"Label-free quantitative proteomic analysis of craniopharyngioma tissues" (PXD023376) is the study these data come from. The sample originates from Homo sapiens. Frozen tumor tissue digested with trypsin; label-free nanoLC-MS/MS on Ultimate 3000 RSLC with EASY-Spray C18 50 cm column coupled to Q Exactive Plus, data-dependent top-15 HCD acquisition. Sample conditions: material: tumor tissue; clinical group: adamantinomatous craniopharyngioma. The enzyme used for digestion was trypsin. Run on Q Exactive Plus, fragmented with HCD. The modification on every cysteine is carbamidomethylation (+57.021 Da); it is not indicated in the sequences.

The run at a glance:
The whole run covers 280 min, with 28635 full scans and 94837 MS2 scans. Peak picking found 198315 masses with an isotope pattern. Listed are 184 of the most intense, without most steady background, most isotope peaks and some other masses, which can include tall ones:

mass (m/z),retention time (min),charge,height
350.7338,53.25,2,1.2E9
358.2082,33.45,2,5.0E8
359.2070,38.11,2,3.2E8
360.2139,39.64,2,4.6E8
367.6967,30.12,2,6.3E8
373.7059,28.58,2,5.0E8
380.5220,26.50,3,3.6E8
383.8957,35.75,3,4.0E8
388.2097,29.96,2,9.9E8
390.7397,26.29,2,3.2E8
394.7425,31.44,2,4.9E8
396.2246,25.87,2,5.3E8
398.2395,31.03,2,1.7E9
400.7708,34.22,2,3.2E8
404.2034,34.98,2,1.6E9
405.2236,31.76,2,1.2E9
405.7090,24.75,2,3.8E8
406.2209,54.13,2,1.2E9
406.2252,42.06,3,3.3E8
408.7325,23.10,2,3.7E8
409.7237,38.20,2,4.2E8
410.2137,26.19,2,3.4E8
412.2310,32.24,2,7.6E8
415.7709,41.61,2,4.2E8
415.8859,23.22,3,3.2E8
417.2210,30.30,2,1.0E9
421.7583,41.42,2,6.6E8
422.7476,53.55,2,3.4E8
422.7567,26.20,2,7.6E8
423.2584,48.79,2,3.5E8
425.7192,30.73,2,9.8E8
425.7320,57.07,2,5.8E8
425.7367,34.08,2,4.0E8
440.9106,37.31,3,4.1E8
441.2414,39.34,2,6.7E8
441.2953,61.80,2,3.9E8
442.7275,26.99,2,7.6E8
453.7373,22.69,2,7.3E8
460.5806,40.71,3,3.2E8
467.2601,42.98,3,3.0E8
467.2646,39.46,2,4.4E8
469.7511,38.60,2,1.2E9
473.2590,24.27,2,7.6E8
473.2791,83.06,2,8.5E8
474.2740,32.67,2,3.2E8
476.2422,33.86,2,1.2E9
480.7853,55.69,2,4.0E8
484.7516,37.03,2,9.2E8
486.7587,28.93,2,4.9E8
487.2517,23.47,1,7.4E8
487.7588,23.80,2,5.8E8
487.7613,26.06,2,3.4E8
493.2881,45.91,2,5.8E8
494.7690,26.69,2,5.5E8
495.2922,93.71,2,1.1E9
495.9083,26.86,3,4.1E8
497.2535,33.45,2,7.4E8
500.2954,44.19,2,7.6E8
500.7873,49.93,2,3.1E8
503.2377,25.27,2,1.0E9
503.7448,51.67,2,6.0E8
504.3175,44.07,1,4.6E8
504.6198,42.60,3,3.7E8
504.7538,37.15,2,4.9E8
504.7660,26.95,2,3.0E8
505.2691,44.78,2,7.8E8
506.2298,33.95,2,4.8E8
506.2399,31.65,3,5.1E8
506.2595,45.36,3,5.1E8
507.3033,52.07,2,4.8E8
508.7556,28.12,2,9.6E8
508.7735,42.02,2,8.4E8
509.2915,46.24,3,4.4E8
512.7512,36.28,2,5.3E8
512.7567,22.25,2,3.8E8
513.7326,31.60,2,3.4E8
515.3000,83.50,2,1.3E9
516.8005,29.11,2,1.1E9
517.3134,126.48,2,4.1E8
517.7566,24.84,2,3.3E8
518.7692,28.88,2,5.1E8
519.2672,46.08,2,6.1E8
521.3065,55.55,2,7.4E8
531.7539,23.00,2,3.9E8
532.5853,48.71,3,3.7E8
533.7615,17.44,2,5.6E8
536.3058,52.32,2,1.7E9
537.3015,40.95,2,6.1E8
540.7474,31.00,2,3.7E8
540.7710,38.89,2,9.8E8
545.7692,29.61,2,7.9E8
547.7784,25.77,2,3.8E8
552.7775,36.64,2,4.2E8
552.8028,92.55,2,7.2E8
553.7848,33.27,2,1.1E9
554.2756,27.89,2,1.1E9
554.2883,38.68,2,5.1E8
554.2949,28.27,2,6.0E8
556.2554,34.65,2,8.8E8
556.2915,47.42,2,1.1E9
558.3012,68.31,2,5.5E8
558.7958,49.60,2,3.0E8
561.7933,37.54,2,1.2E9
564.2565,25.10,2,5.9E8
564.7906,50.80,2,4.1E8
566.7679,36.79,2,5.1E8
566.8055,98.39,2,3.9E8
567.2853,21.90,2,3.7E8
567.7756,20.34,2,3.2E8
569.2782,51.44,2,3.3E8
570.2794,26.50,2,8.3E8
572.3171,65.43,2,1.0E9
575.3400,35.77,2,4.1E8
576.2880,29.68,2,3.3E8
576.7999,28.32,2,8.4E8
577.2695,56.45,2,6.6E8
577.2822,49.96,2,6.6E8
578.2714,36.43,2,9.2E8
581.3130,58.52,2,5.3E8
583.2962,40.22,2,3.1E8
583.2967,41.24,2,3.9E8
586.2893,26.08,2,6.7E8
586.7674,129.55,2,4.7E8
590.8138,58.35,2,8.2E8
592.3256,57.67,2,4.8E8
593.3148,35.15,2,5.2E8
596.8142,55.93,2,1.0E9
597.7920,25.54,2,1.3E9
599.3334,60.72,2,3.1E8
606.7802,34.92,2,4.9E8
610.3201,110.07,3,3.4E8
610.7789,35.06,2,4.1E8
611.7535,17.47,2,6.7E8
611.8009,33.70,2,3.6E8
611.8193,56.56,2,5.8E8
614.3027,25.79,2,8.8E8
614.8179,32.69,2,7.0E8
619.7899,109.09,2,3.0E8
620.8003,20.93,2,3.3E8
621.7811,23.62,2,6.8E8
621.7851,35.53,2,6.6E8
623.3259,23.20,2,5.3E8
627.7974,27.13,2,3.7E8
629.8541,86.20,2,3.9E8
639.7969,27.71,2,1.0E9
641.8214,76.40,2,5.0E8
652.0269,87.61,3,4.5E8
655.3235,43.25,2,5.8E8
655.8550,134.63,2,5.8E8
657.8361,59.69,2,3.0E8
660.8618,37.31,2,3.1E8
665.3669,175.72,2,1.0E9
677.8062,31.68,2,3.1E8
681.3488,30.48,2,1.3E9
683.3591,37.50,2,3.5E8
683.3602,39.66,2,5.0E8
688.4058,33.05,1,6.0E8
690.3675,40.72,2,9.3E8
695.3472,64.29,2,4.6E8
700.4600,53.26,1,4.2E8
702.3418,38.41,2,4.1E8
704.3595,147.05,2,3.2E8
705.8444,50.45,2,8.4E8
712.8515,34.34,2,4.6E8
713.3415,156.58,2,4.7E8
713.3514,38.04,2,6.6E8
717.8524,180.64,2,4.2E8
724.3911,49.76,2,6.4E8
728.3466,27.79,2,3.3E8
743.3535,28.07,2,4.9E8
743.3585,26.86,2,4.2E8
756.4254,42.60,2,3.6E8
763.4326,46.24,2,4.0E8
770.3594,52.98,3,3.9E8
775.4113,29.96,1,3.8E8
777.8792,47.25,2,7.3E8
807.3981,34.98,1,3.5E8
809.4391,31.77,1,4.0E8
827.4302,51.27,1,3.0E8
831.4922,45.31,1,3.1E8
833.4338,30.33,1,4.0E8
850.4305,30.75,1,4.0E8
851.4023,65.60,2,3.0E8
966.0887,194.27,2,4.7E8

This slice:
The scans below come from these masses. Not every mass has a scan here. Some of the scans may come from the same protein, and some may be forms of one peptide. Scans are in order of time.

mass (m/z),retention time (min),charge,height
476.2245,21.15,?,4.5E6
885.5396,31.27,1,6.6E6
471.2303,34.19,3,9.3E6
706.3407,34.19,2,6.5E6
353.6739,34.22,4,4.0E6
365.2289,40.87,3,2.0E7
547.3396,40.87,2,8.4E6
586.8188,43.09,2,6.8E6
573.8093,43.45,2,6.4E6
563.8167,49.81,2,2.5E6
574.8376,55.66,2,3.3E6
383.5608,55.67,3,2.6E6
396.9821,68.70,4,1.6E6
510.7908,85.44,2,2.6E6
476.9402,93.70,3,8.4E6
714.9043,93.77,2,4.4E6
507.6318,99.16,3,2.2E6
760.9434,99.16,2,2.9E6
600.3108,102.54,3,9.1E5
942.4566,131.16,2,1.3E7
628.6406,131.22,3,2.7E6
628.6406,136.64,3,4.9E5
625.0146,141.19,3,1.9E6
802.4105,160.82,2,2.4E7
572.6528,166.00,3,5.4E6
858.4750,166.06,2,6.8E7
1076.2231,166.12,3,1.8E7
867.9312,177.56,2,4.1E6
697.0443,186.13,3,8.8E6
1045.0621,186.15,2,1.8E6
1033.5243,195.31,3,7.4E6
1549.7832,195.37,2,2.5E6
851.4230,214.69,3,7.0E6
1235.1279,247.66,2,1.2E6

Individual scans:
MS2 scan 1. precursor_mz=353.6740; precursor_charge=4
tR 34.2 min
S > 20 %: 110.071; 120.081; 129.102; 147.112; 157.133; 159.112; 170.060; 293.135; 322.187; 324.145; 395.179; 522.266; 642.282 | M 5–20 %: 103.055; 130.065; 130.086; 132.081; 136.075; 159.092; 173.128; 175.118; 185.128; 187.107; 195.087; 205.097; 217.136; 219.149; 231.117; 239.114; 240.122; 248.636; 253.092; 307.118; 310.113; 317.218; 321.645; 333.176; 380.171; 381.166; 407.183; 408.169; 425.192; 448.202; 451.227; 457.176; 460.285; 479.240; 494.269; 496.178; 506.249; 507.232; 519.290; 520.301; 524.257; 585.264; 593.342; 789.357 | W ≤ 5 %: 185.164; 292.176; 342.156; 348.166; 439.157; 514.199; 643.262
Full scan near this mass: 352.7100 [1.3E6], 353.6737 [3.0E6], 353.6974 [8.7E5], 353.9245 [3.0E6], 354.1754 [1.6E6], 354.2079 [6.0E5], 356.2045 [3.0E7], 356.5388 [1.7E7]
Shortlist:
1. WHTVVFGHDGEK | confident, 99%
Protein: Laminin subunit alpha-3 (LAMA3, Q16787)
Fragment ions: {"imm. F": 120.081, "imm. H": 110.071, "b2": 324.145, "y6": 642.282, "y1-H2O": 129.102, "y1": 147.112, "y7^2": 395.179, "y5^2": 293.135, "y1-NH3": 130.086, "y3": 333.176, "y6^2": 321.645, "b3-H2O": 407.183, "y4": 448.202, "b3": 425.192, "int(GH)": 195.087, "imm. W": 159.092, "y7": 789.357, "b4-H2O": 506.249, "int(HD)": 253.092, "int(HT)": 239.114, "int(GHD)": 310.113, "int(FG)": 205.097, "b4": 524.257, "y5": 585.264, "int(FGH)": 342.156, "int(HDGE)": 439.157}

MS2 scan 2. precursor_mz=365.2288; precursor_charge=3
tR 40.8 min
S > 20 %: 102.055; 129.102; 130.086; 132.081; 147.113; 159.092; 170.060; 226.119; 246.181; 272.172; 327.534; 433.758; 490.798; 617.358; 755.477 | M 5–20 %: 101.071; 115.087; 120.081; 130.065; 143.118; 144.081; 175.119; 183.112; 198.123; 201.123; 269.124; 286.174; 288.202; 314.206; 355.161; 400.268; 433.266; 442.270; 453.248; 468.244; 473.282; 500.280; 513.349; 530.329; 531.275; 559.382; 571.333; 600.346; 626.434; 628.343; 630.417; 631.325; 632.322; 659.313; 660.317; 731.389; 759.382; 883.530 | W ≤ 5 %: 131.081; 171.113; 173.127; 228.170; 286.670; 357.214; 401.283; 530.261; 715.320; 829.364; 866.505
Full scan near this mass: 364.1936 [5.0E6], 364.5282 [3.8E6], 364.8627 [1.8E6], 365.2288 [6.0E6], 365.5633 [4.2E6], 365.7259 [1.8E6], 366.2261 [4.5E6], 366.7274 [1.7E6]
Shortlist:
1. LPQELLKPR | confident, 99%
Protein: Laminin subunit alpha-3 (LAMA3, Q16787)
Fragment ions: {"y8^2": 490.798, "y6": 755.477, "y8^3": 327.534, "y2": 272.172, "imm. E": 102.055, "y7-NH3^2": 433.758, "y7-H2O^2": 433.266, "y5": 626.434, "y3": 400.268, "y1": 175.119, "int(PQE)": 355.161, "y7": 883.530, "y4": 513.349, "b4": 468.244, "y7^2": 442.270, "imm. Q": 101.071, "y7-NH3": 866.505}

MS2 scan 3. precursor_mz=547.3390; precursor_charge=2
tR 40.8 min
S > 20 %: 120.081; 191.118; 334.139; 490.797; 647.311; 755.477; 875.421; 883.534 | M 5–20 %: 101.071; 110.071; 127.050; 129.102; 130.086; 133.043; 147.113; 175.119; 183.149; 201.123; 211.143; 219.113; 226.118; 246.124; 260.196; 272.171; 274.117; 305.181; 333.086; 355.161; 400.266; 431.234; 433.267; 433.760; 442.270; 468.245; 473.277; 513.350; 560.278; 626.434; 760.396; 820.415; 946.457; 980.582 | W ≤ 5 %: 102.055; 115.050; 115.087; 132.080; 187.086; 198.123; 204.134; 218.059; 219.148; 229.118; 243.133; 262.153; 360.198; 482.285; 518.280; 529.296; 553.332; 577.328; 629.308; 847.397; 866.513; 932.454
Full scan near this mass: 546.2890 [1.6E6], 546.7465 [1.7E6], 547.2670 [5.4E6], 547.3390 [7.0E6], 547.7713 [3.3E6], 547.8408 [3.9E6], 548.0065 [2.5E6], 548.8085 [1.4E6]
Same neutral mass as scan 2, at another charge and at about the same time. The peaks in common include scan 2's y2, y3, y4, y5, y6, y7, y7^2 and y8^2.
Shortlist:
1. LPQELLKPR | confident, 99%
Protein: Laminin subunit alpha-3 (LAMA3, Q16787)
Fragment ions: {"y8^2": 490.797, "y6": 755.477, "y7": 883.534, "y5": 626.434, "y4": 513.350, "y1": 175.119, "y2": 272.171, "y3": 400.266, "y7-NH3^2": 433.760, "a2": 183.149, "y7-H2O^2": 433.267, "b4": 468.245, "int(PQE)": 355.161, "y8": 980.582, "y7^2": 442.270, "b2": 211.143, "imm. Q": 101.071, "y7-NH3": 866.513, "y8-NH3^2": 482.285, "imm. E": 102.055}
Likely co-fragmented peptide: FADLSEAANR (2+), giving b2 219.113, b3 334.139, y3 360.198, y4 431.234, y5 560.278, y6 647.311, y7 760.396, y8 875.421, y9 946.457

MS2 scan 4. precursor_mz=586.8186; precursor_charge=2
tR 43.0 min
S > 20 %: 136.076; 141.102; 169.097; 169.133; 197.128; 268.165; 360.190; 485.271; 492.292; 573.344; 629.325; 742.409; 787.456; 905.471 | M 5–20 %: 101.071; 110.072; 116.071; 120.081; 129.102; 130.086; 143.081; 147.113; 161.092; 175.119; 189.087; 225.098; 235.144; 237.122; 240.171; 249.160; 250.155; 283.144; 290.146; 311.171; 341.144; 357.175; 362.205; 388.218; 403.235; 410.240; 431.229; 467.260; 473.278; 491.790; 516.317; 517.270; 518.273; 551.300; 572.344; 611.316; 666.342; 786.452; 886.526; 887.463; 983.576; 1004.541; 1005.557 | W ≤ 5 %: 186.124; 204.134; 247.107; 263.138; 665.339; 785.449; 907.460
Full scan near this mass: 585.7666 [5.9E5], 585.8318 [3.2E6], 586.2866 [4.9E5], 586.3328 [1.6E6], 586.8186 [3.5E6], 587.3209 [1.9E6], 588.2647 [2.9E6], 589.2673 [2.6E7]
Shortlist:
1. APVYLGSPPSGK | confident, 99%
Protein: Laminin subunit alpha-3 (LAMA3, Q16787)
Fragment ions: {"y5": 485.271, "int(PV-CO)": 169.133, "b2": 169.097, "y7": 629.325, "y9": 905.471, "int(PV)": 197.128, "y8": 742.409, "a2": 141.102, "imm. Y": 136.076, "b3": 268.165, "int(PVY)": 360.190, "y10": 1004.541, "y1-H2O": 129.102, "b4": 431.229, "y1": 147.113, "a4": 403.235, "y4": 388.218, "y5-H2O": 467.260, "y11^2": 551.300, "y1-NH3": 130.086, "b3-H2O": 250.155, "int(PVYL)": 473.278, "y7-H2O": 611.316, "int(VY-CO)": 235.144, "y9-H2O": 887.463, "a3": 240.171, "y2-H2O": 186.124, "y2": 204.134, "int(VY)": 263.138}

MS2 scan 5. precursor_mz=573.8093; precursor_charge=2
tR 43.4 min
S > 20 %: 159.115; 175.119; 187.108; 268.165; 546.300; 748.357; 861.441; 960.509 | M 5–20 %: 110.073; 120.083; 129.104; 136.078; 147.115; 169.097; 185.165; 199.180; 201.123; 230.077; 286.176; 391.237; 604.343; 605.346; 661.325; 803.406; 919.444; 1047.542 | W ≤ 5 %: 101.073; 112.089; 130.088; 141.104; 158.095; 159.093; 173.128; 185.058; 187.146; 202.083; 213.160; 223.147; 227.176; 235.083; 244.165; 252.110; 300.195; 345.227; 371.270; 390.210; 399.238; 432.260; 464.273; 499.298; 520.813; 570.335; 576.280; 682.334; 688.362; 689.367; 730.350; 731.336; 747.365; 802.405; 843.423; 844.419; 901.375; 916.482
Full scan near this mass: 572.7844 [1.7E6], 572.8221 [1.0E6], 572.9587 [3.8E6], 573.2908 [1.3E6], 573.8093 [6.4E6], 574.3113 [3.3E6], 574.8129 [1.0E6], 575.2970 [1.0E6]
Shortlist:
1. VSVISDNSGLR | confident, 99%
Protein: Laminin subunit alpha-3 (LAMA3, Q16787)
Fragment ions: {"y7": 748.357, "y8": 861.441, "b3-H2O": 268.165, "b2": 187.108, "y1": 175.119, "a2": 159.115, "y5": 546.300, "y9": 960.509, "int(VI-CO)": 185.165, "y10": 1047.542, "y6": 661.325, "int(DN)": 230.077, "b3": 286.176, "b2-H2O": 169.097, "int(IS)": 201.123, "int(VI)": 213.160, "int(IS-CO)": 173.128, "y1-NH3": 158.095, "y7-H2O": 730.350, "y7-NH3": 731.336, "int(NS)": 202.083, "y8-NH3": 844.419, "y4": 432.260, "y3": 345.227, "y8-H2O": 843.423}

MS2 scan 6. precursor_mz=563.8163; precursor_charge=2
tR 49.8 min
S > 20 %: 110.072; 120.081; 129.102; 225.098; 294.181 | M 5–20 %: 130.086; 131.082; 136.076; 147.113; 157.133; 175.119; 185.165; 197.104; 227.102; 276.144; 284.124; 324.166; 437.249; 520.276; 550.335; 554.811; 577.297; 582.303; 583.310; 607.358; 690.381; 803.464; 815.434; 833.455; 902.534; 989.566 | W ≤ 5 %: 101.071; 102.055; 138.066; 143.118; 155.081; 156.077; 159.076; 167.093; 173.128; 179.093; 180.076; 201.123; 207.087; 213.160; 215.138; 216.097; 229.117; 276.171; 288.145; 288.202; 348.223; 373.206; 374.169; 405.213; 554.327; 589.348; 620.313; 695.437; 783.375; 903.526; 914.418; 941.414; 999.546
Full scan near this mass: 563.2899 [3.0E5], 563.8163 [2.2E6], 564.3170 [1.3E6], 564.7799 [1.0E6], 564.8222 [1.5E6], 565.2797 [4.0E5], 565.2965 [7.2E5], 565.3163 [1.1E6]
Shortlist:
1. HSVLLGPEFK | confident, 99%
Protein: Laminin subunit alpha-3 (LAMA3, Q16787)
Fragment ions: {"imm. H": 110.072, "imm. F": 120.081, "b2": 225.098, "y2": 294.181, "y1-H2O": 129.102, "y1": 147.113, "p-H2O^2": 554.811, "y9": 989.566, "y5": 577.297, "y8": 902.534, "y6": 690.381, "b6": 607.358, "y7": 803.464, "b4": 437.249, "y1-NH3": 130.086, "b3": 324.166, "int(VL-CO)": 185.165, "y4": 520.276, "b8": 833.455, "int(PE)": 227.102, "b8-H2O": 815.434, "int(GPE)": 284.124, "b5": 550.335, "a2": 197.104, "int(VL)": 213.160, "b6-H2O": 589.348, "b2-H2O": 207.087, "imm. E": 102.055, "y2-H2O": 276.171, "int(GP)": 155.081, "int(PEF)": 374.169, "y3-H2O": 405.213}

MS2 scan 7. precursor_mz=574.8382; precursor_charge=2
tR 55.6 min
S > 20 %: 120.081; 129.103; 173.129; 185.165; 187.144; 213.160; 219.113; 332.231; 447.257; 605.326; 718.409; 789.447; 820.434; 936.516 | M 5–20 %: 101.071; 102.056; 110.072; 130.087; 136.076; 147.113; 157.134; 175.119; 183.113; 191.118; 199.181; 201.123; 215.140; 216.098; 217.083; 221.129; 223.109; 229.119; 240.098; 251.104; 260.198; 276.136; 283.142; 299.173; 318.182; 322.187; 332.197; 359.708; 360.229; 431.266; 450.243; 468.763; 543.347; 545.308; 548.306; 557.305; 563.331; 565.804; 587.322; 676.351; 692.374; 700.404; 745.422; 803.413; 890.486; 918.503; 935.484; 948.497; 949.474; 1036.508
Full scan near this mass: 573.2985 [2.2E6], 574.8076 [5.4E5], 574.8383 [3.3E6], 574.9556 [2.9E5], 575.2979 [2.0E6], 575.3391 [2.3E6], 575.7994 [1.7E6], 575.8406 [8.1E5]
Shortlist:
1. LVFALGTDGKK | confident, 99%
Protein: Laminin subunit alpha-3 (LAMA3, Q16787)
Fragment ions: {"a2": 185.165, "y9": 936.516, "imm. F": 120.081, "b2": 213.160, "y6": 605.326, "y7": 718.409, "y8": 789.447, "y1-H2O": 129.103, "int(FA)": 219.113, "y3": 332.231, "y4": 447.257, "int(FA-CO)": 191.118, "y1": 147.113, "b3": 360.229, "y9^2": 468.763, "y9-H2O": 918.503, "y5": 548.306, "int(VFA)": 318.182, "y7-H2O": 700.404, "y1-NH3": 130.087, "b4": 431.266, "y7^2": 359.708, "int(TD)": 217.083, "int(FAL)": 332.197}
Likely co-fragmented peptide: LSEQELQFR (2+), giving y1 175.119, b2 201.123, y2 322.187, y3 450.243, y4 563.331, y5 692.374, y6 820.434, y7 949.474, y8 1036.508

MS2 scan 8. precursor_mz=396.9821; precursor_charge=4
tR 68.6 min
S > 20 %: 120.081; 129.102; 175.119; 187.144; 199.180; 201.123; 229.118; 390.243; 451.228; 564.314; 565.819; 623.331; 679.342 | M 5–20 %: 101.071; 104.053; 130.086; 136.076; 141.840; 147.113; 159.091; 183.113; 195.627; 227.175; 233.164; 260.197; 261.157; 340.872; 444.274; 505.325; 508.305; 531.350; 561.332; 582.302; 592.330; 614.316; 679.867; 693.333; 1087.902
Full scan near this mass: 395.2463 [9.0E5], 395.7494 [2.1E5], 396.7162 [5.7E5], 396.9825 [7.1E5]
Shortlist:
1. LLIDDQLLRN(deam)SKR | fairly confident, 95%
Protein: Laminin subunit alpha-3 (LAMA3, Q16787)
Fragment ions: {"y10^2": 623.331, "y1": 175.119, "a2": 199.180, "y9^2": 565.819, "y3": 390.243, "y8^2": 508.305, "b2": 227.175, "y11^2": 679.867, "y7^2": 444.274, "y10-H2O^2": 614.316, "y3^2": 195.627, "imm. Q": 101.071}

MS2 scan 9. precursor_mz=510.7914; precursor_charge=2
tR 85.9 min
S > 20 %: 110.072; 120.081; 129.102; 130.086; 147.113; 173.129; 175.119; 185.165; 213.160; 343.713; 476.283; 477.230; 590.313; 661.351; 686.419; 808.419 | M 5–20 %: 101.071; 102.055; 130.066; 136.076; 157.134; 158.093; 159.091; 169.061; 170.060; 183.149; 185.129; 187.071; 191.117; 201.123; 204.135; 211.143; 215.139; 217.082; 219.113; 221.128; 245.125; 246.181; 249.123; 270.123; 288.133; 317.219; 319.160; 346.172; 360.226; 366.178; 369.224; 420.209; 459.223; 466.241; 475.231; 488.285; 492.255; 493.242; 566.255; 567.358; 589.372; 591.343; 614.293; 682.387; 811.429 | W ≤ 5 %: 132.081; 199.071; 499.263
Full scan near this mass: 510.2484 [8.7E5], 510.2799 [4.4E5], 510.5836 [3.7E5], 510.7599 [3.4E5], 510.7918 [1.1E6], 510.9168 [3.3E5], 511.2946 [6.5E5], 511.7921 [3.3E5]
Relative to scan 7, the neutral mass is about 128.09 Da lighter. Shared peaks include that scan's b2, b3 and y1. Shifted by that mass: scan 7's y3 to 204.135 (y2 here), y4 to 319.160 (y3 here), y5 to 420.209 (y4 here), y6 to 477.230 (y5 here), y7 to 590.313 (y6 here).
Shortlist:
1. LVFALGTDGK | confident, 99%
Protein: Laminin subunit alpha-3 (LAMA3, Q16787)
Fragment ions: {"imm. F": 120.081, "a2": 185.165, "y8": 808.419, "y1-H2O": 129.102, "y5": 477.230, "y1": 147.113, "b2": 213.160, "y6": 590.313, "y1-NH3": 130.086, "y7": 661.351, "y2": 204.135, "y3": 319.160, "y5-H2O": 459.223, "b3": 360.226, "y4": 420.209}

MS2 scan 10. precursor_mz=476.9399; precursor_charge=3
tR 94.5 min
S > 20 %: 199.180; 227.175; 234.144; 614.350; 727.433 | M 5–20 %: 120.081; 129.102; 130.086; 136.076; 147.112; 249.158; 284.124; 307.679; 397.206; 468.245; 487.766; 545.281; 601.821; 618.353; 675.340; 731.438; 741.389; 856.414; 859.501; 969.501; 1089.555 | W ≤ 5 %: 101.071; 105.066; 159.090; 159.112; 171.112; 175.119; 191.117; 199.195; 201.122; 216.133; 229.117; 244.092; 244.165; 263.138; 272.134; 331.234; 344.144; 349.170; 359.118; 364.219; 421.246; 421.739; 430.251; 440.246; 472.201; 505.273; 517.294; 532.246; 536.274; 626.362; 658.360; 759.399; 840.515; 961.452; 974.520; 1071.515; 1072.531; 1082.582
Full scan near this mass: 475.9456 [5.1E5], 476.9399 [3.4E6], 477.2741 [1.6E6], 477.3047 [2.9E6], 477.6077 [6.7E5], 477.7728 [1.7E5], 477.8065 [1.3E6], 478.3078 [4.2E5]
Against scan 8, the neutral mass is about 156.10 Da lighter. The peaks in common include scan 8's b2. Shifted by that mass, divided by the ion's charge: scan 8's y3 to 234.144 (y2 here), y8^2 to 430.251 (y7^2 here), y9^2 to 487.766 (y8^2 here), y10^2 to 545.281 (y9^2 here), y11^2 to 601.821 (y10^2 here).
Shortlist:
1. LLIDDQLLRN(deam)SK | confident, 99%
Protein: Laminin subunit alpha-3 (LAMA3, Q16787)
Fragment ions: {"a2": 199.180, "b2": 227.175, "y2": 234.144, "y9": 1089.555, "y10^2": 601.821, "y1-H2O": 129.102, "y1": 147.112, "y9^2": 545.281, "y8^2": 487.766, "y5": 618.353, "y1-NH3": 130.086, "y6": 731.438, "y7": 859.501, "y8": 974.520, "y7-NH3^2": 421.739, "int(IDDQ)": 472.201, "int(ID-CO)": 201.122, "int(DDQ)": 359.118, "y2-H2O": 216.133, "int(DQ)": 244.092, "y11^2": 658.360, "y3": 349.170, "int(ID)": 229.117, "y7^2": 430.251, "y4": 505.273, "y9-NH3": 1072.531, "int(IDD)": 344.144, "y7-H2O^2": 421.246, "int(RN(deam))": 272.134, "imm. Q": 101.071, "y9-H2O^2": 536.274}

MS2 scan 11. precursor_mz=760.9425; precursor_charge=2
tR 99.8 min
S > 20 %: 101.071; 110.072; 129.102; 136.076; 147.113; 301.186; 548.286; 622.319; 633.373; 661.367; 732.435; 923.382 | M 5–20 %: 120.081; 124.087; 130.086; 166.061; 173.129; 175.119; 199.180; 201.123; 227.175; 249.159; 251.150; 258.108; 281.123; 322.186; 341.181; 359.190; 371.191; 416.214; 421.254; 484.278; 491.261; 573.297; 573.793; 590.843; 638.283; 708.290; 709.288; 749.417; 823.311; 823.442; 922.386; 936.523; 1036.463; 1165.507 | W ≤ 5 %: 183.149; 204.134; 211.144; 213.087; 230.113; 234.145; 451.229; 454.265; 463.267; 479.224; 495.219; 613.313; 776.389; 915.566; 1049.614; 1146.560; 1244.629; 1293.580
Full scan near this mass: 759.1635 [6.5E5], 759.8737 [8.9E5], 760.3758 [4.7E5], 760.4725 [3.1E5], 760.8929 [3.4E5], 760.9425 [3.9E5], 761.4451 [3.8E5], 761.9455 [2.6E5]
Shortlist:
1. SLTGILIHIGSQPGK | confident, 99%
Protein: Laminin subunit alpha-3 (LAMA3, Q16787)
Fragment ions: {"y3": 301.186, "imm. H": 110.072, "y1": 147.113, "imm. Q": 101.071, "y1-H2O": 129.102, "a2": 173.129, "int(IHIG)": 421.254, "y1-NH3": 130.086, "b4": 359.190, "y8": 823.442, "y6": 573.297, "y9": 936.523, "b4-H2O": 341.181, "b2": 201.123, "y2": 204.134, "b5-H2O": 454.265, "y10": 1049.614}

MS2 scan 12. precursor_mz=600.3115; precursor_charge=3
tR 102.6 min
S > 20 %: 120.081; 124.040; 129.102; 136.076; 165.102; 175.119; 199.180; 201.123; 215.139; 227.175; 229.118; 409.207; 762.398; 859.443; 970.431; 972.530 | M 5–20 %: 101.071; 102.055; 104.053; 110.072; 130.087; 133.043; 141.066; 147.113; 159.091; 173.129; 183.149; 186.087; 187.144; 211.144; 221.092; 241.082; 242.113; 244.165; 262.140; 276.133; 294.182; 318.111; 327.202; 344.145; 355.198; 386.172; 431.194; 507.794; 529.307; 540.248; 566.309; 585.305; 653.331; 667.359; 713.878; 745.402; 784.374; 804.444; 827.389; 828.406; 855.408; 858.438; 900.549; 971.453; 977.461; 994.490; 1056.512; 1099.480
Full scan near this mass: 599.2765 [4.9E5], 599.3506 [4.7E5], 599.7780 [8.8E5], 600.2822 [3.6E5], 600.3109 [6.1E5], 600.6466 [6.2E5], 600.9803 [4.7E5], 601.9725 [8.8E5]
Shortlist:
1. FQPSGILLDHQTWTR | fairly confident, 85%
Protein: Laminin subunit alpha-3 (LAMA3, Q16787)
Fragment ions: {"imm. F": 120.081, "y1": 175.119, "b13^2": 762.398, "y6": 828.406, "imm. H": 110.072, "b2": 276.133, "y8": 1056.512, "y12^2": 713.878, "int(PSG)": 242.113, "int(PSGI)": 355.198, "imm. W": 159.091, "imm. Q": 101.071, "y9^2": 585.305}

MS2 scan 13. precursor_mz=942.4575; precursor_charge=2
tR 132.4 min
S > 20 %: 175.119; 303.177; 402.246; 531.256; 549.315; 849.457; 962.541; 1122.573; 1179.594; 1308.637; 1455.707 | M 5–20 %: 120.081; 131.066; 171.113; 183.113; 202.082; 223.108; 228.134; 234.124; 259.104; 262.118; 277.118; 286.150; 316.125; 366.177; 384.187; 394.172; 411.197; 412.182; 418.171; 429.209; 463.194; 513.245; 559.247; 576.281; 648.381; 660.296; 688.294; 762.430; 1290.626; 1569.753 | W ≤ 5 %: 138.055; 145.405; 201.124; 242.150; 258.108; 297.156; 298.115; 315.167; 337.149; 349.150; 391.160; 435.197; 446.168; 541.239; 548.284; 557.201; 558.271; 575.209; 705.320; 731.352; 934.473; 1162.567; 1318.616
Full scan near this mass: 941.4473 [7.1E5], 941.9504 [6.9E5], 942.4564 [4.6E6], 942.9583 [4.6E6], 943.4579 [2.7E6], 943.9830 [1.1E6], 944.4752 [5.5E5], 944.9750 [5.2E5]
Shortlist:
1. LGGSNFEGCISNVFVQR | confident, 99%
Protein: Laminin subunit alpha-3 (LAMA3, Q16787)
Fragment ions: {"y10": 1179.594, "y7": 849.457, "y11": 1308.637, "y4": 549.315, "y2": 303.177, "y8": 962.541, "y1": 175.119, "y3": 402.246, "y12": 1455.707, "y9": 1122.573, "b5-NH3": 412.182, "y6": 762.430, "y5": 648.381, "int(IS-H2O)": 183.113, "imm. F": 120.081, "int(SN)": 202.082, "b6-NH3": 559.247, "b3": 228.134, "b5": 429.209, "b2": 171.113, "y11-H2O": 1290.626, "b7-NH3": 688.294, "int(NF)": 262.118, "int(GGSN)": 316.125, "b6": 576.281, "int(NF-CO)": 234.124, "y13": 1569.753, "y2-NH3": 286.150, "int(FE)": 277.118, "b5-H2O": 411.197, "int(GSN)": 259.104, "b4-H2O": 297.156, "b7": 705.320, "int(SNF)": 349.150, "b4": 315.167, "a6": 548.284, "int(NFE)": 391.160, "y10-NH3": 1162.567, "int(IS)": 201.124, "b6-H2O": 558.271}

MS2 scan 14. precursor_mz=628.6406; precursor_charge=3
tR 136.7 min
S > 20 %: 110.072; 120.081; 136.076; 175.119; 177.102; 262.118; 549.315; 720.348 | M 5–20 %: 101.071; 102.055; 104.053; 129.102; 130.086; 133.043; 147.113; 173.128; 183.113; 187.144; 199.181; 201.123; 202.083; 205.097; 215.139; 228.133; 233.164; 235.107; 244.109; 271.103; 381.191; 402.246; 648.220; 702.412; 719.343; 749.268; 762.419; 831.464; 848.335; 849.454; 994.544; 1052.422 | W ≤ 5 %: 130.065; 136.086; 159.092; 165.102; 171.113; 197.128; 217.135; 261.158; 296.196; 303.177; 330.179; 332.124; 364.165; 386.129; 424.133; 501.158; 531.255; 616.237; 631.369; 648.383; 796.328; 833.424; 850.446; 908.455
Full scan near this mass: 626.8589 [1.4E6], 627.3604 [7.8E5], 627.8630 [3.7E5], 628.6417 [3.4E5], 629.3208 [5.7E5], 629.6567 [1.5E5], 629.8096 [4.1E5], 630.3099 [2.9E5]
Same neutral mass as scan 13, in a different charge state, but 4 min later. Shared peaks include that scan's b3, y1, y2, y3, y4, y5, y6 and y7.
Shortlist:
1. LGGSNFEGCISNVFVQR | confident, 99%
Protein: Laminin subunit alpha-3 (LAMA3, Q16787)
Fragment ions: {"imm. F": 120.081, "y1": 175.119, "y4": 549.315, "y12-H2O^2": 719.343, "imm. E": 102.055, "imm. C(cam)": 133.043, "y7": 849.454, "y6": 762.419, "b3": 228.133, "imm. Q": 101.071, "y3": 402.246, "int(GGS)": 202.083, "y5": 648.383, "y2": 303.177, "b2": 171.113}

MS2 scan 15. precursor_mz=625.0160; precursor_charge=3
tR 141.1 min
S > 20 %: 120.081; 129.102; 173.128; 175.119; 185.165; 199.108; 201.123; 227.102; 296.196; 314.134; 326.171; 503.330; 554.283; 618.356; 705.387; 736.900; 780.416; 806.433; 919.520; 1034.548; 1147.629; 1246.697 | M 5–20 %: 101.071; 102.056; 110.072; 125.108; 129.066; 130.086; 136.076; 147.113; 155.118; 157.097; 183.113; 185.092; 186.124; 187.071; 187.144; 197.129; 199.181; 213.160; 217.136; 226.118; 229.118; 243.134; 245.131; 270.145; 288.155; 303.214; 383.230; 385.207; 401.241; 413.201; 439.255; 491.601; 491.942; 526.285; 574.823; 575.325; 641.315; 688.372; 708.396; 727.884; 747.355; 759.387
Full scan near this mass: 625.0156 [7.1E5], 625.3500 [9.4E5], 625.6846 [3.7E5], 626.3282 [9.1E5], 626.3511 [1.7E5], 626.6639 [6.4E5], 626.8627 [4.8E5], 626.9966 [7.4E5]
Shortlist:
1. LSLSPEVLDLTSN(deam)SLKR | confident, 99%
Protein: Laminin subunit alpha-3 (LAMA3, Q16787)
Fragment ions: {"b2": 201.123, "a2": 173.128, "y13^2": 736.900, "int(PE)": 227.102, "y9": 1034.548, "y4": 503.330, "int(PEV)": 326.171, "y10": 1147.629, "y7": 806.433, "y6": 705.387, "y1": 175.119, "y8": 919.520, "int(SPE)": 314.134, "int(PEVLD)": 554.283, "y5": 618.356, "b3-H2O": 296.196, "y14^2": 780.416, "int(VL-CO)": 185.165, "int(PE-CO)": 199.108, "y11": 1246.697, "int(SPEV)": 413.201, "imm. E": 102.056, "int(SLS)": 288.155, "int(EV)": 229.118, "b2-H2O": 183.113, "int(SP)": 185.092, "y2": 303.214, "y12^2": 688.372, "b7-H2O": 708.396, "int(SLSP)": 385.207, "int(SP-CO)": 157.097, "b4-H2O": 383.230, "int(VL)": 213.160, "int(SLS-H2O)": 270.145, "b4": 401.241, "int(PEVL)": 439.255}

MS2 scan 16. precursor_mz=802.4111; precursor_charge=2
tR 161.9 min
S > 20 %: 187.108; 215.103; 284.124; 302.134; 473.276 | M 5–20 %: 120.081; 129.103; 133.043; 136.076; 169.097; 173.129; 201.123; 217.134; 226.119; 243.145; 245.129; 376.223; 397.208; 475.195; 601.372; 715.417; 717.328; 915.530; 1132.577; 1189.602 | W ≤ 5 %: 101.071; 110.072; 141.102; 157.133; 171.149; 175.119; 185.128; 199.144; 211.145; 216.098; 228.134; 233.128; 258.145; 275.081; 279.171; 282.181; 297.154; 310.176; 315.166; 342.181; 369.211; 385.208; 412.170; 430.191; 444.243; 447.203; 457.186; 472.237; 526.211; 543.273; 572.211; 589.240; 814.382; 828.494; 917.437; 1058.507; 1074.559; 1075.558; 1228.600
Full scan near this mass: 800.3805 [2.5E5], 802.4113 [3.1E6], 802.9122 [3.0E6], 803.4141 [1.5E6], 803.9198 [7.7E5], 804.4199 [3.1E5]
Shortlist:
1. DVSLGGCSLNKPPFL | confident, 99%
Protein: Laminin subunit alpha-3 (LAMA3, Q16787)
Fragment ions: {"y4": 473.276, "b3-H2O": 284.124, "a2": 187.108, "b2": 215.103, "b3": 302.134, "y5": 601.372, "y11": 1189.602, "y3": 376.223, "int(SL-CO)": 173.129, "y6": 715.417, "imm. F": 120.081, "int(SL)": 201.123, "int(NK)": 243.145, "b4-H2O": 397.208, "y8": 915.530, "int(PF)": 245.129, "int(CSLN)": 475.195, "int(PF-CO)": 217.134, "y10": 1132.577, "imm. C(cam)": 133.043, "int(GGC)": 275.081, "y9": 1075.558, "y2": 279.171, "int(SLG)": 258.145, "b12": 1228.600, "int(PPF)": 342.181, "b5": 472.237, "int(SLN-H2O)": 297.154, "y7": 828.494, "int(SLN)": 315.166, "a5": 444.243, "int(LN)": 228.134}

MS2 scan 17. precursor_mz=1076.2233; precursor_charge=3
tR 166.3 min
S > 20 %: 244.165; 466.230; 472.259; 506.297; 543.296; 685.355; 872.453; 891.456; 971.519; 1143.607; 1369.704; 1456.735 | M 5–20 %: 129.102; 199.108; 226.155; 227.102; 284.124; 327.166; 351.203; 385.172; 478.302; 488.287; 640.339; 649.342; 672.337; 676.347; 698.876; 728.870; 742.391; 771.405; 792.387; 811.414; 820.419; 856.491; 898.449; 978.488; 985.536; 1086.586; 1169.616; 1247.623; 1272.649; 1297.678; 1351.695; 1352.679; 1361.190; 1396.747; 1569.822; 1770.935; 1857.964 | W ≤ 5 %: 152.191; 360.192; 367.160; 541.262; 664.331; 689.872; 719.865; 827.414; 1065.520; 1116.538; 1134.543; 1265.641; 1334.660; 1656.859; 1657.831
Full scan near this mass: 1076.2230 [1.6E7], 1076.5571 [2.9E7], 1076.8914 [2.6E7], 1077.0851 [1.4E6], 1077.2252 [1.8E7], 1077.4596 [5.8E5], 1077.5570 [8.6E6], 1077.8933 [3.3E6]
Shortlist:
1. KYTLPPGVDPTQVSSSLSPEGTLTVEAPMPK | confident, 99%
Protein: Heat shock protein beta-1 (HSPB1, P04792)
Fragment ions: {"y13": 1369.704, "b4": 506.297, "y14": 1456.735, "int(PPGVD)": 466.230, "y2": 244.165, "y13^2": 685.355, "y4": 472.259, "y5": 543.296, "y8": 872.453, "b9": 971.519, "y11": 1143.607, "y6": 672.337, "b8": 856.491, "y13-NH3": 1352.679, "b13^2": 698.876, "y7": 771.405, "y1-H2O": 129.102, "y9": 985.536, "b12": 1297.678, "b4-H2O": 488.287, "b13": 1396.747, "y14^2": 728.870, "y27^2": 1361.190, "a4": 478.302, "y12": 1272.649, "b14^2": 742.391, "b16-H2O^2": 820.419, "b12-H2O^2": 640.339, "b12^2": 649.342, "int(PE)": 227.102, "b18": 1857.964, "int(PPGV)": 351.203, "y13-H2O^2": 676.347, "y15": 1569.822, "b11": 1169.616, "int(PEG)": 284.124, "y10": 1086.586, "int(PTQ)": 327.166, "int(PEGT)": 385.172, "y13-H2O": 1351.695, "y2-H2O": 226.155, "b17": 1770.935, "int(PT)": 199.108, "y16": 1656.859, "b16": 1657.831, "b13-H2O^2": 689.872, "y14-H2O^2": 719.865}

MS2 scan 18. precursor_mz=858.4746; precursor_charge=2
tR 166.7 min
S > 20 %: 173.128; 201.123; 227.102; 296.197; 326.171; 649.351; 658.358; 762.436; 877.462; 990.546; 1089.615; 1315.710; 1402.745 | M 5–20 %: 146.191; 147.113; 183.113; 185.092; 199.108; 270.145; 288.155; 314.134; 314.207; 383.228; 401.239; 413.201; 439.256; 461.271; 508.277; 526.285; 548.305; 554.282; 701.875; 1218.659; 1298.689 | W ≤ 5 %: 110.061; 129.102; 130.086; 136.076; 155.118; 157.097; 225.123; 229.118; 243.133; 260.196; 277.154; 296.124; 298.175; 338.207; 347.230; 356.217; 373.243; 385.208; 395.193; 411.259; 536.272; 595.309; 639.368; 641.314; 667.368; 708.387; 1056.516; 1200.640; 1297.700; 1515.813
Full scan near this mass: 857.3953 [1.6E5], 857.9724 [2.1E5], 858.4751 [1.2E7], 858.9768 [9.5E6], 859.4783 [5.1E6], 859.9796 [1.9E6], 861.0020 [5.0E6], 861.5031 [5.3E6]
Against scan 15, the neutral mass is about 157.09 Da lighter. The peaks in common include scan 15's b2 and b4. Moved by the same mass: that scan's y5 to 461.271 (y4 here), y6 to 548.305 (y5 here), y7 to 649.351 (y6 here), y8 to 762.436 (y7 here), y9 to 877.462 (y8 here).
Shortlist:
1. LSLSPEVLDLTSNSLK | confident, 99%
Protein: Laminin subunit alpha-3 (LAMA3, Q16787)
Fragment ions: {"y12": 1315.710, "b2": 201.123, "y9": 990.546, "b3-H2O": 296.197, "int(PE)": 227.102, "y8": 877.462, "y12^2": 658.358, "y10": 1089.615, "int(PEV)": 326.171, "y6": 649.351, "y13": 1402.745, "a2": 173.128, "y7": 762.436, "int(SLS)": 288.155, "b4": 401.239, "y5": 548.305, "y11": 1218.659, "int(PE-CO)": 199.108, "int(SLS-H2O)": 270.145, "b4-H2O": 383.228, "int(SPE)": 314.134, "int(PEVLD)": 554.282, "int(SPEV)": 413.201, "b2-H2O": 183.113, "b3": 314.207, "int(PEVL)": 439.256, "y1": 147.113, "int(SP)": 185.092, "y4": 461.271, "y12-NH3": 1298.689, "y13^2": 701.875, "a4": 373.243, "int(SLSP)": 385.208, "y12-H2O": 1297.700, "y1-NH3": 130.086, "y3": 347.230, "int(SP-CO)": 157.097, "y1-H2O": 129.102, "b7-H2O": 708.387, "y2": 260.196, "y11-H2O": 1200.640, "int(LSP)": 298.175, "int(SPE-H2O)": 296.124, "int(EV)": 229.118, "y14": 1515.813, "int(PEVLDL)": 667.368}

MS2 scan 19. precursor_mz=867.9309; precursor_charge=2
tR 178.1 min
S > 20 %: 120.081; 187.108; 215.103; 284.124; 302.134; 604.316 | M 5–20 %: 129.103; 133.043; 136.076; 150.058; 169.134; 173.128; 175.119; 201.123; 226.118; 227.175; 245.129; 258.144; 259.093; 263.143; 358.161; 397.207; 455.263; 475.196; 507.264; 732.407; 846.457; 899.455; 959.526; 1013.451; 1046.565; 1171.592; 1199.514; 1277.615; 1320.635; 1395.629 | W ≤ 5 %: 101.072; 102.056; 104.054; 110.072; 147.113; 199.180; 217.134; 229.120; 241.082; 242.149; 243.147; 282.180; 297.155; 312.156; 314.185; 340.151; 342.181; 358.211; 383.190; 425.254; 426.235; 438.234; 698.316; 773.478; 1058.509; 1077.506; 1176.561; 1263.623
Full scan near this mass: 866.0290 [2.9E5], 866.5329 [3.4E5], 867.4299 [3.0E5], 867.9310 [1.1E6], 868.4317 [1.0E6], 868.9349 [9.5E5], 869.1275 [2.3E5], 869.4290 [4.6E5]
Compared with scan 16, this peptide measures about 131.04 Da heavier. Shared peaks include that scan's b2 and b3. Shifted by that mass: that scan's y3 to 507.264 (y4 here), y4 to 604.316 (y5 here), y5 to 732.407 (y6 here), y6 to 846.457 (y7 here), y8 to 1046.565 (y9 here).
Shortlist:
1. DVSLGGCSLNKPPFLM | confident, 99%
Protein: Laminin subunit alpha-3 (LAMA3, Q16787)
Fragment ions: {"y5": 604.316, "b3-H2O": 284.124, "a2": 187.108, "b2": 215.103, "b3": 302.134, "imm. F": 120.081, "y12": 1320.635, "y6": 732.407, "int(SL-CO)": 173.128, "y7": 846.457, "int(SL)": 201.123, "b4-H2O": 397.207, "y2": 263.143, "int(PPFL)": 455.263, "y4": 507.264, "y9": 1046.565, "imm. C(cam)": 133.043, "y1": 150.058, "int(CSLN)": 475.196, "int(PF)": 245.129, "int(SLG)": 258.144, "int(PPF)": 342.181, "int(NK)": 243.147, "y11": 1263.623, "int(PFL)": 358.211, "imm. M": 104.054, "int(PF-CO)": 217.134}

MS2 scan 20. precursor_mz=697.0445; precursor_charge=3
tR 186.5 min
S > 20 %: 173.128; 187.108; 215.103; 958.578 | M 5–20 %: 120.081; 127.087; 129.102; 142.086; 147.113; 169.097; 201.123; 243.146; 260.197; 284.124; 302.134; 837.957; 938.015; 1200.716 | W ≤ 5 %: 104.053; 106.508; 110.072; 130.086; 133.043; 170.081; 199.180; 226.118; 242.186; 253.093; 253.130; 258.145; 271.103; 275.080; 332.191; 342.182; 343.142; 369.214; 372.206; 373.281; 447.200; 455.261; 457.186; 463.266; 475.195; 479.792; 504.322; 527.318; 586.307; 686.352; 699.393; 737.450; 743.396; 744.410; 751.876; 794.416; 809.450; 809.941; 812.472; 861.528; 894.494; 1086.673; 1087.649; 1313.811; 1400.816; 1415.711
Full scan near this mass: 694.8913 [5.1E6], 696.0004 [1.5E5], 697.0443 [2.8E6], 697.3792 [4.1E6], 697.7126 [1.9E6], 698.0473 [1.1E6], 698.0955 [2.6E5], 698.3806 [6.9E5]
Compared with scan 19, the neutral mass is about 354.26 Da heavier. The peaks in common include that scan's b2 and b3. Shifted by that mass: scan 19's y1 to 504.322 (y4 here), y4 to 861.528 (y7 here), y5 to 958.578 (y8 here), y6 to 1086.673 (y9 here), y7 to 1200.716 (y10 here).
Shortlist:
1. DVSLGGCSLNKPPFLMLLK | confident, 99%
Protein: Laminin subunit alpha-3 (LAMA3, Q16787)
Fragment ions: {"a2": 187.108, "y8": 958.578, "b2": 215.103, "int(SL-CO)": 173.128, "y15^2": 837.957, "b3-H2O": 284.124, "y17^2": 938.015, "y1-H2O": 129.102, "b3": 302.134, "y2": 260.197, "y1": 147.113, "int(SL)": 201.123, "imm. F": 120.081, "int(NK)": 243.146, "y10": 1200.716, "y14^2": 809.450, "y16^2": 894.494, "y9": 1086.673, "y3": 373.281, "int(PPFLM)": 586.307, "int(PPFLML)": 699.393, "y7": 861.528, "imm. M": 104.053, "imm. C(cam)": 133.043, "y1-NH3": 130.086, "int(CSLN)": 475.195, "y4": 504.322, "int(GGC)": 275.080, "int(PPF)": 342.182, "y8^2": 479.792, "y2-H2O": 242.186, "int(SLG)": 258.145, "y11": 1313.811}

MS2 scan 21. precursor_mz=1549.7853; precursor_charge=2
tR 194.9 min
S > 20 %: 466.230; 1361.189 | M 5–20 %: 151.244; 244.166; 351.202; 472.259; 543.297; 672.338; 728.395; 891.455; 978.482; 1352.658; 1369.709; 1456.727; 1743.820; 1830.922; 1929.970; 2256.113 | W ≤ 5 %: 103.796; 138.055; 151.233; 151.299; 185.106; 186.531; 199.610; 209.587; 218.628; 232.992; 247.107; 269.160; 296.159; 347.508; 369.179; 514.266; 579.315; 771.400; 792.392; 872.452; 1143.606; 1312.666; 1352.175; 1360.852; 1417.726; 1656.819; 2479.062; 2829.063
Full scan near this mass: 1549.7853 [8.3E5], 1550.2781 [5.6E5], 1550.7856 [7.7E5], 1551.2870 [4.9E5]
Compared with scan 17, this peptide measures about 128.09 Da lighter. The peaks in common include scan 17's y5, y6, y7, y8, y11, y13, y14 and y27^2. Moved by the same mass: that scan's b8 to 728.395 (b7 here).
Shortlist:
1. YTLPPGVDPTQVSSSLSPEGTLTVEAPMPK | confident, 99%
Protein: Heat shock protein beta-1 (HSPB1, P04792)
Fragment ions: {"y27^2": 1361.189, "int(PPGVD)": 466.230, "y2": 244.166, "y4": 472.259, "y13": 1369.709, "y18": 1830.922, "y5": 543.297, "y6": 672.338, "int(PPGV)": 351.202, "y22": 2256.113, "b7": 728.395, "y14": 1456.727, "y19": 1929.970, "y13-NH3": 1352.658, "y7": 771.400, "y11": 1143.606, "y27-H2O^2": 1352.175, "b2-H2O": 247.107, "y28^2": 1417.726, "y8": 872.452, "y26^2": 1312.666, "int(PGVD)": 369.179, "y16": 1656.819}

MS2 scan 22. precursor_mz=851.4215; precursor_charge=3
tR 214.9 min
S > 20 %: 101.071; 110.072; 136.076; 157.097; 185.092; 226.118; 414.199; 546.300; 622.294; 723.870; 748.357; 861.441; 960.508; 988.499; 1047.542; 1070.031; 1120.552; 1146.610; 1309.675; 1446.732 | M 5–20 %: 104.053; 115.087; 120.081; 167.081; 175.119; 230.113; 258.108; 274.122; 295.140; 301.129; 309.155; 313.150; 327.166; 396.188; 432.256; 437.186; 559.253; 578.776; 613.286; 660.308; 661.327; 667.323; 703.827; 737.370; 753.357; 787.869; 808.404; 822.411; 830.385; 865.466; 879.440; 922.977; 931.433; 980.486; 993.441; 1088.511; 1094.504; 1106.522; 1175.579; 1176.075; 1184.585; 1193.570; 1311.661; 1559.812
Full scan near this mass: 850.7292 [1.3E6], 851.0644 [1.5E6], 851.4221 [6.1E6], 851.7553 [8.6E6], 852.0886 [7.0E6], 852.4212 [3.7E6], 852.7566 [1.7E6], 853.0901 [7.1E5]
Relative to scan 5, this peptide measures about 1405.64 Da heavier. Shared peaks include that scan's y1, y4, y5, y6, y7, y8, y9 and y10.
Shortlist:
1. SPQTYMDGLLHYVSVISDNSGLR | confident, 99%
Protein: Laminin subunit alpha-3 (LAMA3, Q16787)
Fragment ions: {"y10": 1047.542, "imm. H": 110.072, "y11": 1146.610, "y12": 1309.675, "y8": 861.441, "imm. Q": 101.071, "a2": 157.097, "y7": 748.357, "b2": 185.092, "y20^2": 1120.552, "y5": 546.300, "y19^2": 1070.031, "int(PQ)": 226.118, "y13": 1446.732, "imm. Y": 136.076, "y18^2": 988.499, "y13^2": 723.870, "b11^2": 622.294, "y9": 960.508, "b4": 414.199, "y21-NH3^2": 1176.075, "y16^2": 865.466, "b4-H2O": 396.188, "b3": 313.150, "y21^2": 1184.585, "int(HY)": 301.129, "y6": 661.327, "y1": 175.119, "y17^2": 922.977, "b3-H2O": 295.140, "b9": 993.441, "int(PQT)": 327.166, "b12^2": 703.827, "int(PQT-H2O)": 309.155, "y14": 1559.812, "b5-H2O": 559.253, "y22^3": 822.411, "b11-H2O^2": 613.286, "int(QT)": 230.113, "imm. M": 104.053, "b10": 1106.522, "b10-H2O": 1088.511, "y21-H2O^2": 1175.579, "b13^2": 753.357, "b14-H2O^2": 787.869, "b2-H2O": 167.081, "y4": 432.256}

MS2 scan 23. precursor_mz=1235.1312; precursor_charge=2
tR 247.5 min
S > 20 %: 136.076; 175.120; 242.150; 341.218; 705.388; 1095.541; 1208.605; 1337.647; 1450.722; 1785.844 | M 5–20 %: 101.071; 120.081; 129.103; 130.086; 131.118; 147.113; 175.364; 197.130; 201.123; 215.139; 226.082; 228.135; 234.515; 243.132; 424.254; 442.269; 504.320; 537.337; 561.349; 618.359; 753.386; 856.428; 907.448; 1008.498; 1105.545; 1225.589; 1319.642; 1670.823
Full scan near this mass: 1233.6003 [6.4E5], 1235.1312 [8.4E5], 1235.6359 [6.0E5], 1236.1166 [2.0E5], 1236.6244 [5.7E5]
Shortlist:
1. LQVTLEDGYIELSTSDSGGPIFK | confident, 99%
Protein: Laminin subunit alpha-3 (LAMA3, Q16787)
Fragment ions: {"b2": 242.150, "y11": 1095.541, "y13": 1337.647, "y14": 1450.722, "y7": 705.388, "imm. Y": 136.076, "b3": 341.218, "y12": 1208.605, "y17": 1785.844, "y1-H2O": 129.103, "imm. F": 120.081, "y16": 1670.823, "y4": 504.320, "b4": 442.269, "y10": 1008.498, "int(VT)": 201.123, "y6": 618.359, "b4-H2O": 424.254, "int(QV)": 228.135, "int(LE)": 243.132, "y13-H2O": 1319.642, "y9": 907.448, "y1": 147.113, "y5": 561.349, "b5-H2O": 537.337, "b8": 856.428, "y1-NH3": 130.086, "int(TL)": 215.139, "imm. Q": 101.071, "y21-H2O^2": 1105.545}

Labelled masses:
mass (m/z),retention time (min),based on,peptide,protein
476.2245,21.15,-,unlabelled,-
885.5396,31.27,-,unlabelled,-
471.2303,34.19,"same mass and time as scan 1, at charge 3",WHTVVFGHDGEK,LAMA3
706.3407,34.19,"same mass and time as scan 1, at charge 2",WHTVVFGHDGEK,LAMA3
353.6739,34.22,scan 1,WHTVVFGHDGEK,LAMA3
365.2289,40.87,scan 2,LPQELLKPR,LAMA3
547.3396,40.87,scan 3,LPQELLKPR,LAMA3
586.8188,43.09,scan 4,APVYLGSPPSGK,LAMA3
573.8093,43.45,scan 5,VSVISDNSGLR,LAMA3
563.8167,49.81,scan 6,HSVLLGPEFK,LAMA3
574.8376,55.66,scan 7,LVFALGTDGKK,LAMA3
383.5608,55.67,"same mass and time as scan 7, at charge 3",LVFALGTDGKK,LAMA3
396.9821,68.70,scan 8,LLIDDQLLRN(deam)SKR,LAMA3
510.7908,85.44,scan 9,LVFALGTDGK,LAMA3
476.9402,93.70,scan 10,LLIDDQLLRN(deam)SK,LAMA3
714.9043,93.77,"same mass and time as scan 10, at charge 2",LLIDDQLLRN(deam)SK,LAMA3
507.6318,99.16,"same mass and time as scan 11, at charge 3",SLTGILIHIGSQPGK,LAMA3
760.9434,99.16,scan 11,SLTGILIHIGSQPGK,LAMA3
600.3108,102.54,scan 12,FQPSGILLDHQTWTR,LAMA3
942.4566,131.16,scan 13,LGGSNFEGCISNVFVQR,LAMA3
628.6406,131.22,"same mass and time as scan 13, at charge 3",LGGSNFEGCISNVFVQR,LAMA3
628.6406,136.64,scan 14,LGGSNFEGCISNVFVQR,LAMA3
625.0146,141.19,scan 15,LSLSPEVLDLTSN(deam)SLKR,LAMA3
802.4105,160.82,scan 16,DVSLGGCSLNKPPFL,LAMA3
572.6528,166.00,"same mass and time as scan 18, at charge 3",LSLSPEVLDLTSNSLK,LAMA3
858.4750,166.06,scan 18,LSLSPEVLDLTSNSLK,LAMA3
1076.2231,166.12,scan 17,KYTLPPGVDPTQVSSSLSPEGTLTVEAPMPK,HSPB1
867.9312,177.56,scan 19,DVSLGGCSLNKPPFLM,LAMA3
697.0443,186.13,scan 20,DVSLGGCSLNKPPFLMLLK,LAMA3
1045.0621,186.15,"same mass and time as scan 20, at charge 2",DVSLGGCSLNKPPFLMLLK,LAMA3
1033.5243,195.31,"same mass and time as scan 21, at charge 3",YTLPPGVDPTQVSSSLSPEGTLTVEAPMPK,HSPB1
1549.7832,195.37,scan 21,YTLPPGVDPTQVSSSLSPEGTLTVEAPMPK,HSPB1
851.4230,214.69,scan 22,SPQTYMDGLLHYVSVISDNSGLR,LAMA3
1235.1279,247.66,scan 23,LQVTLEDGYIELSTSDSGGPIFK,LAMA3

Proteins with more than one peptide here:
- Scans 1, 2, 3, 4, 5, 6, 7, 8, 9, 10, 11, 12, 13, 14, 15, 16, 18, 19, 20, 22 and 23: 19 peptides of Laminin subunit alpha-3 (LAMA3, Q16787). These scans cover residues 2800-2814, 2816-2874, 2887-2939, 3001-3009, 3044-3054, 3068-3079, 3104-3115, 3172-3181 and 3190-3204 of its 3333 residues.
- Scans 17 and 21: 2 peptides of Heat shock protein beta-1 (HSPB1, P04792). These scans cover residues 141-171 of its 205 residues.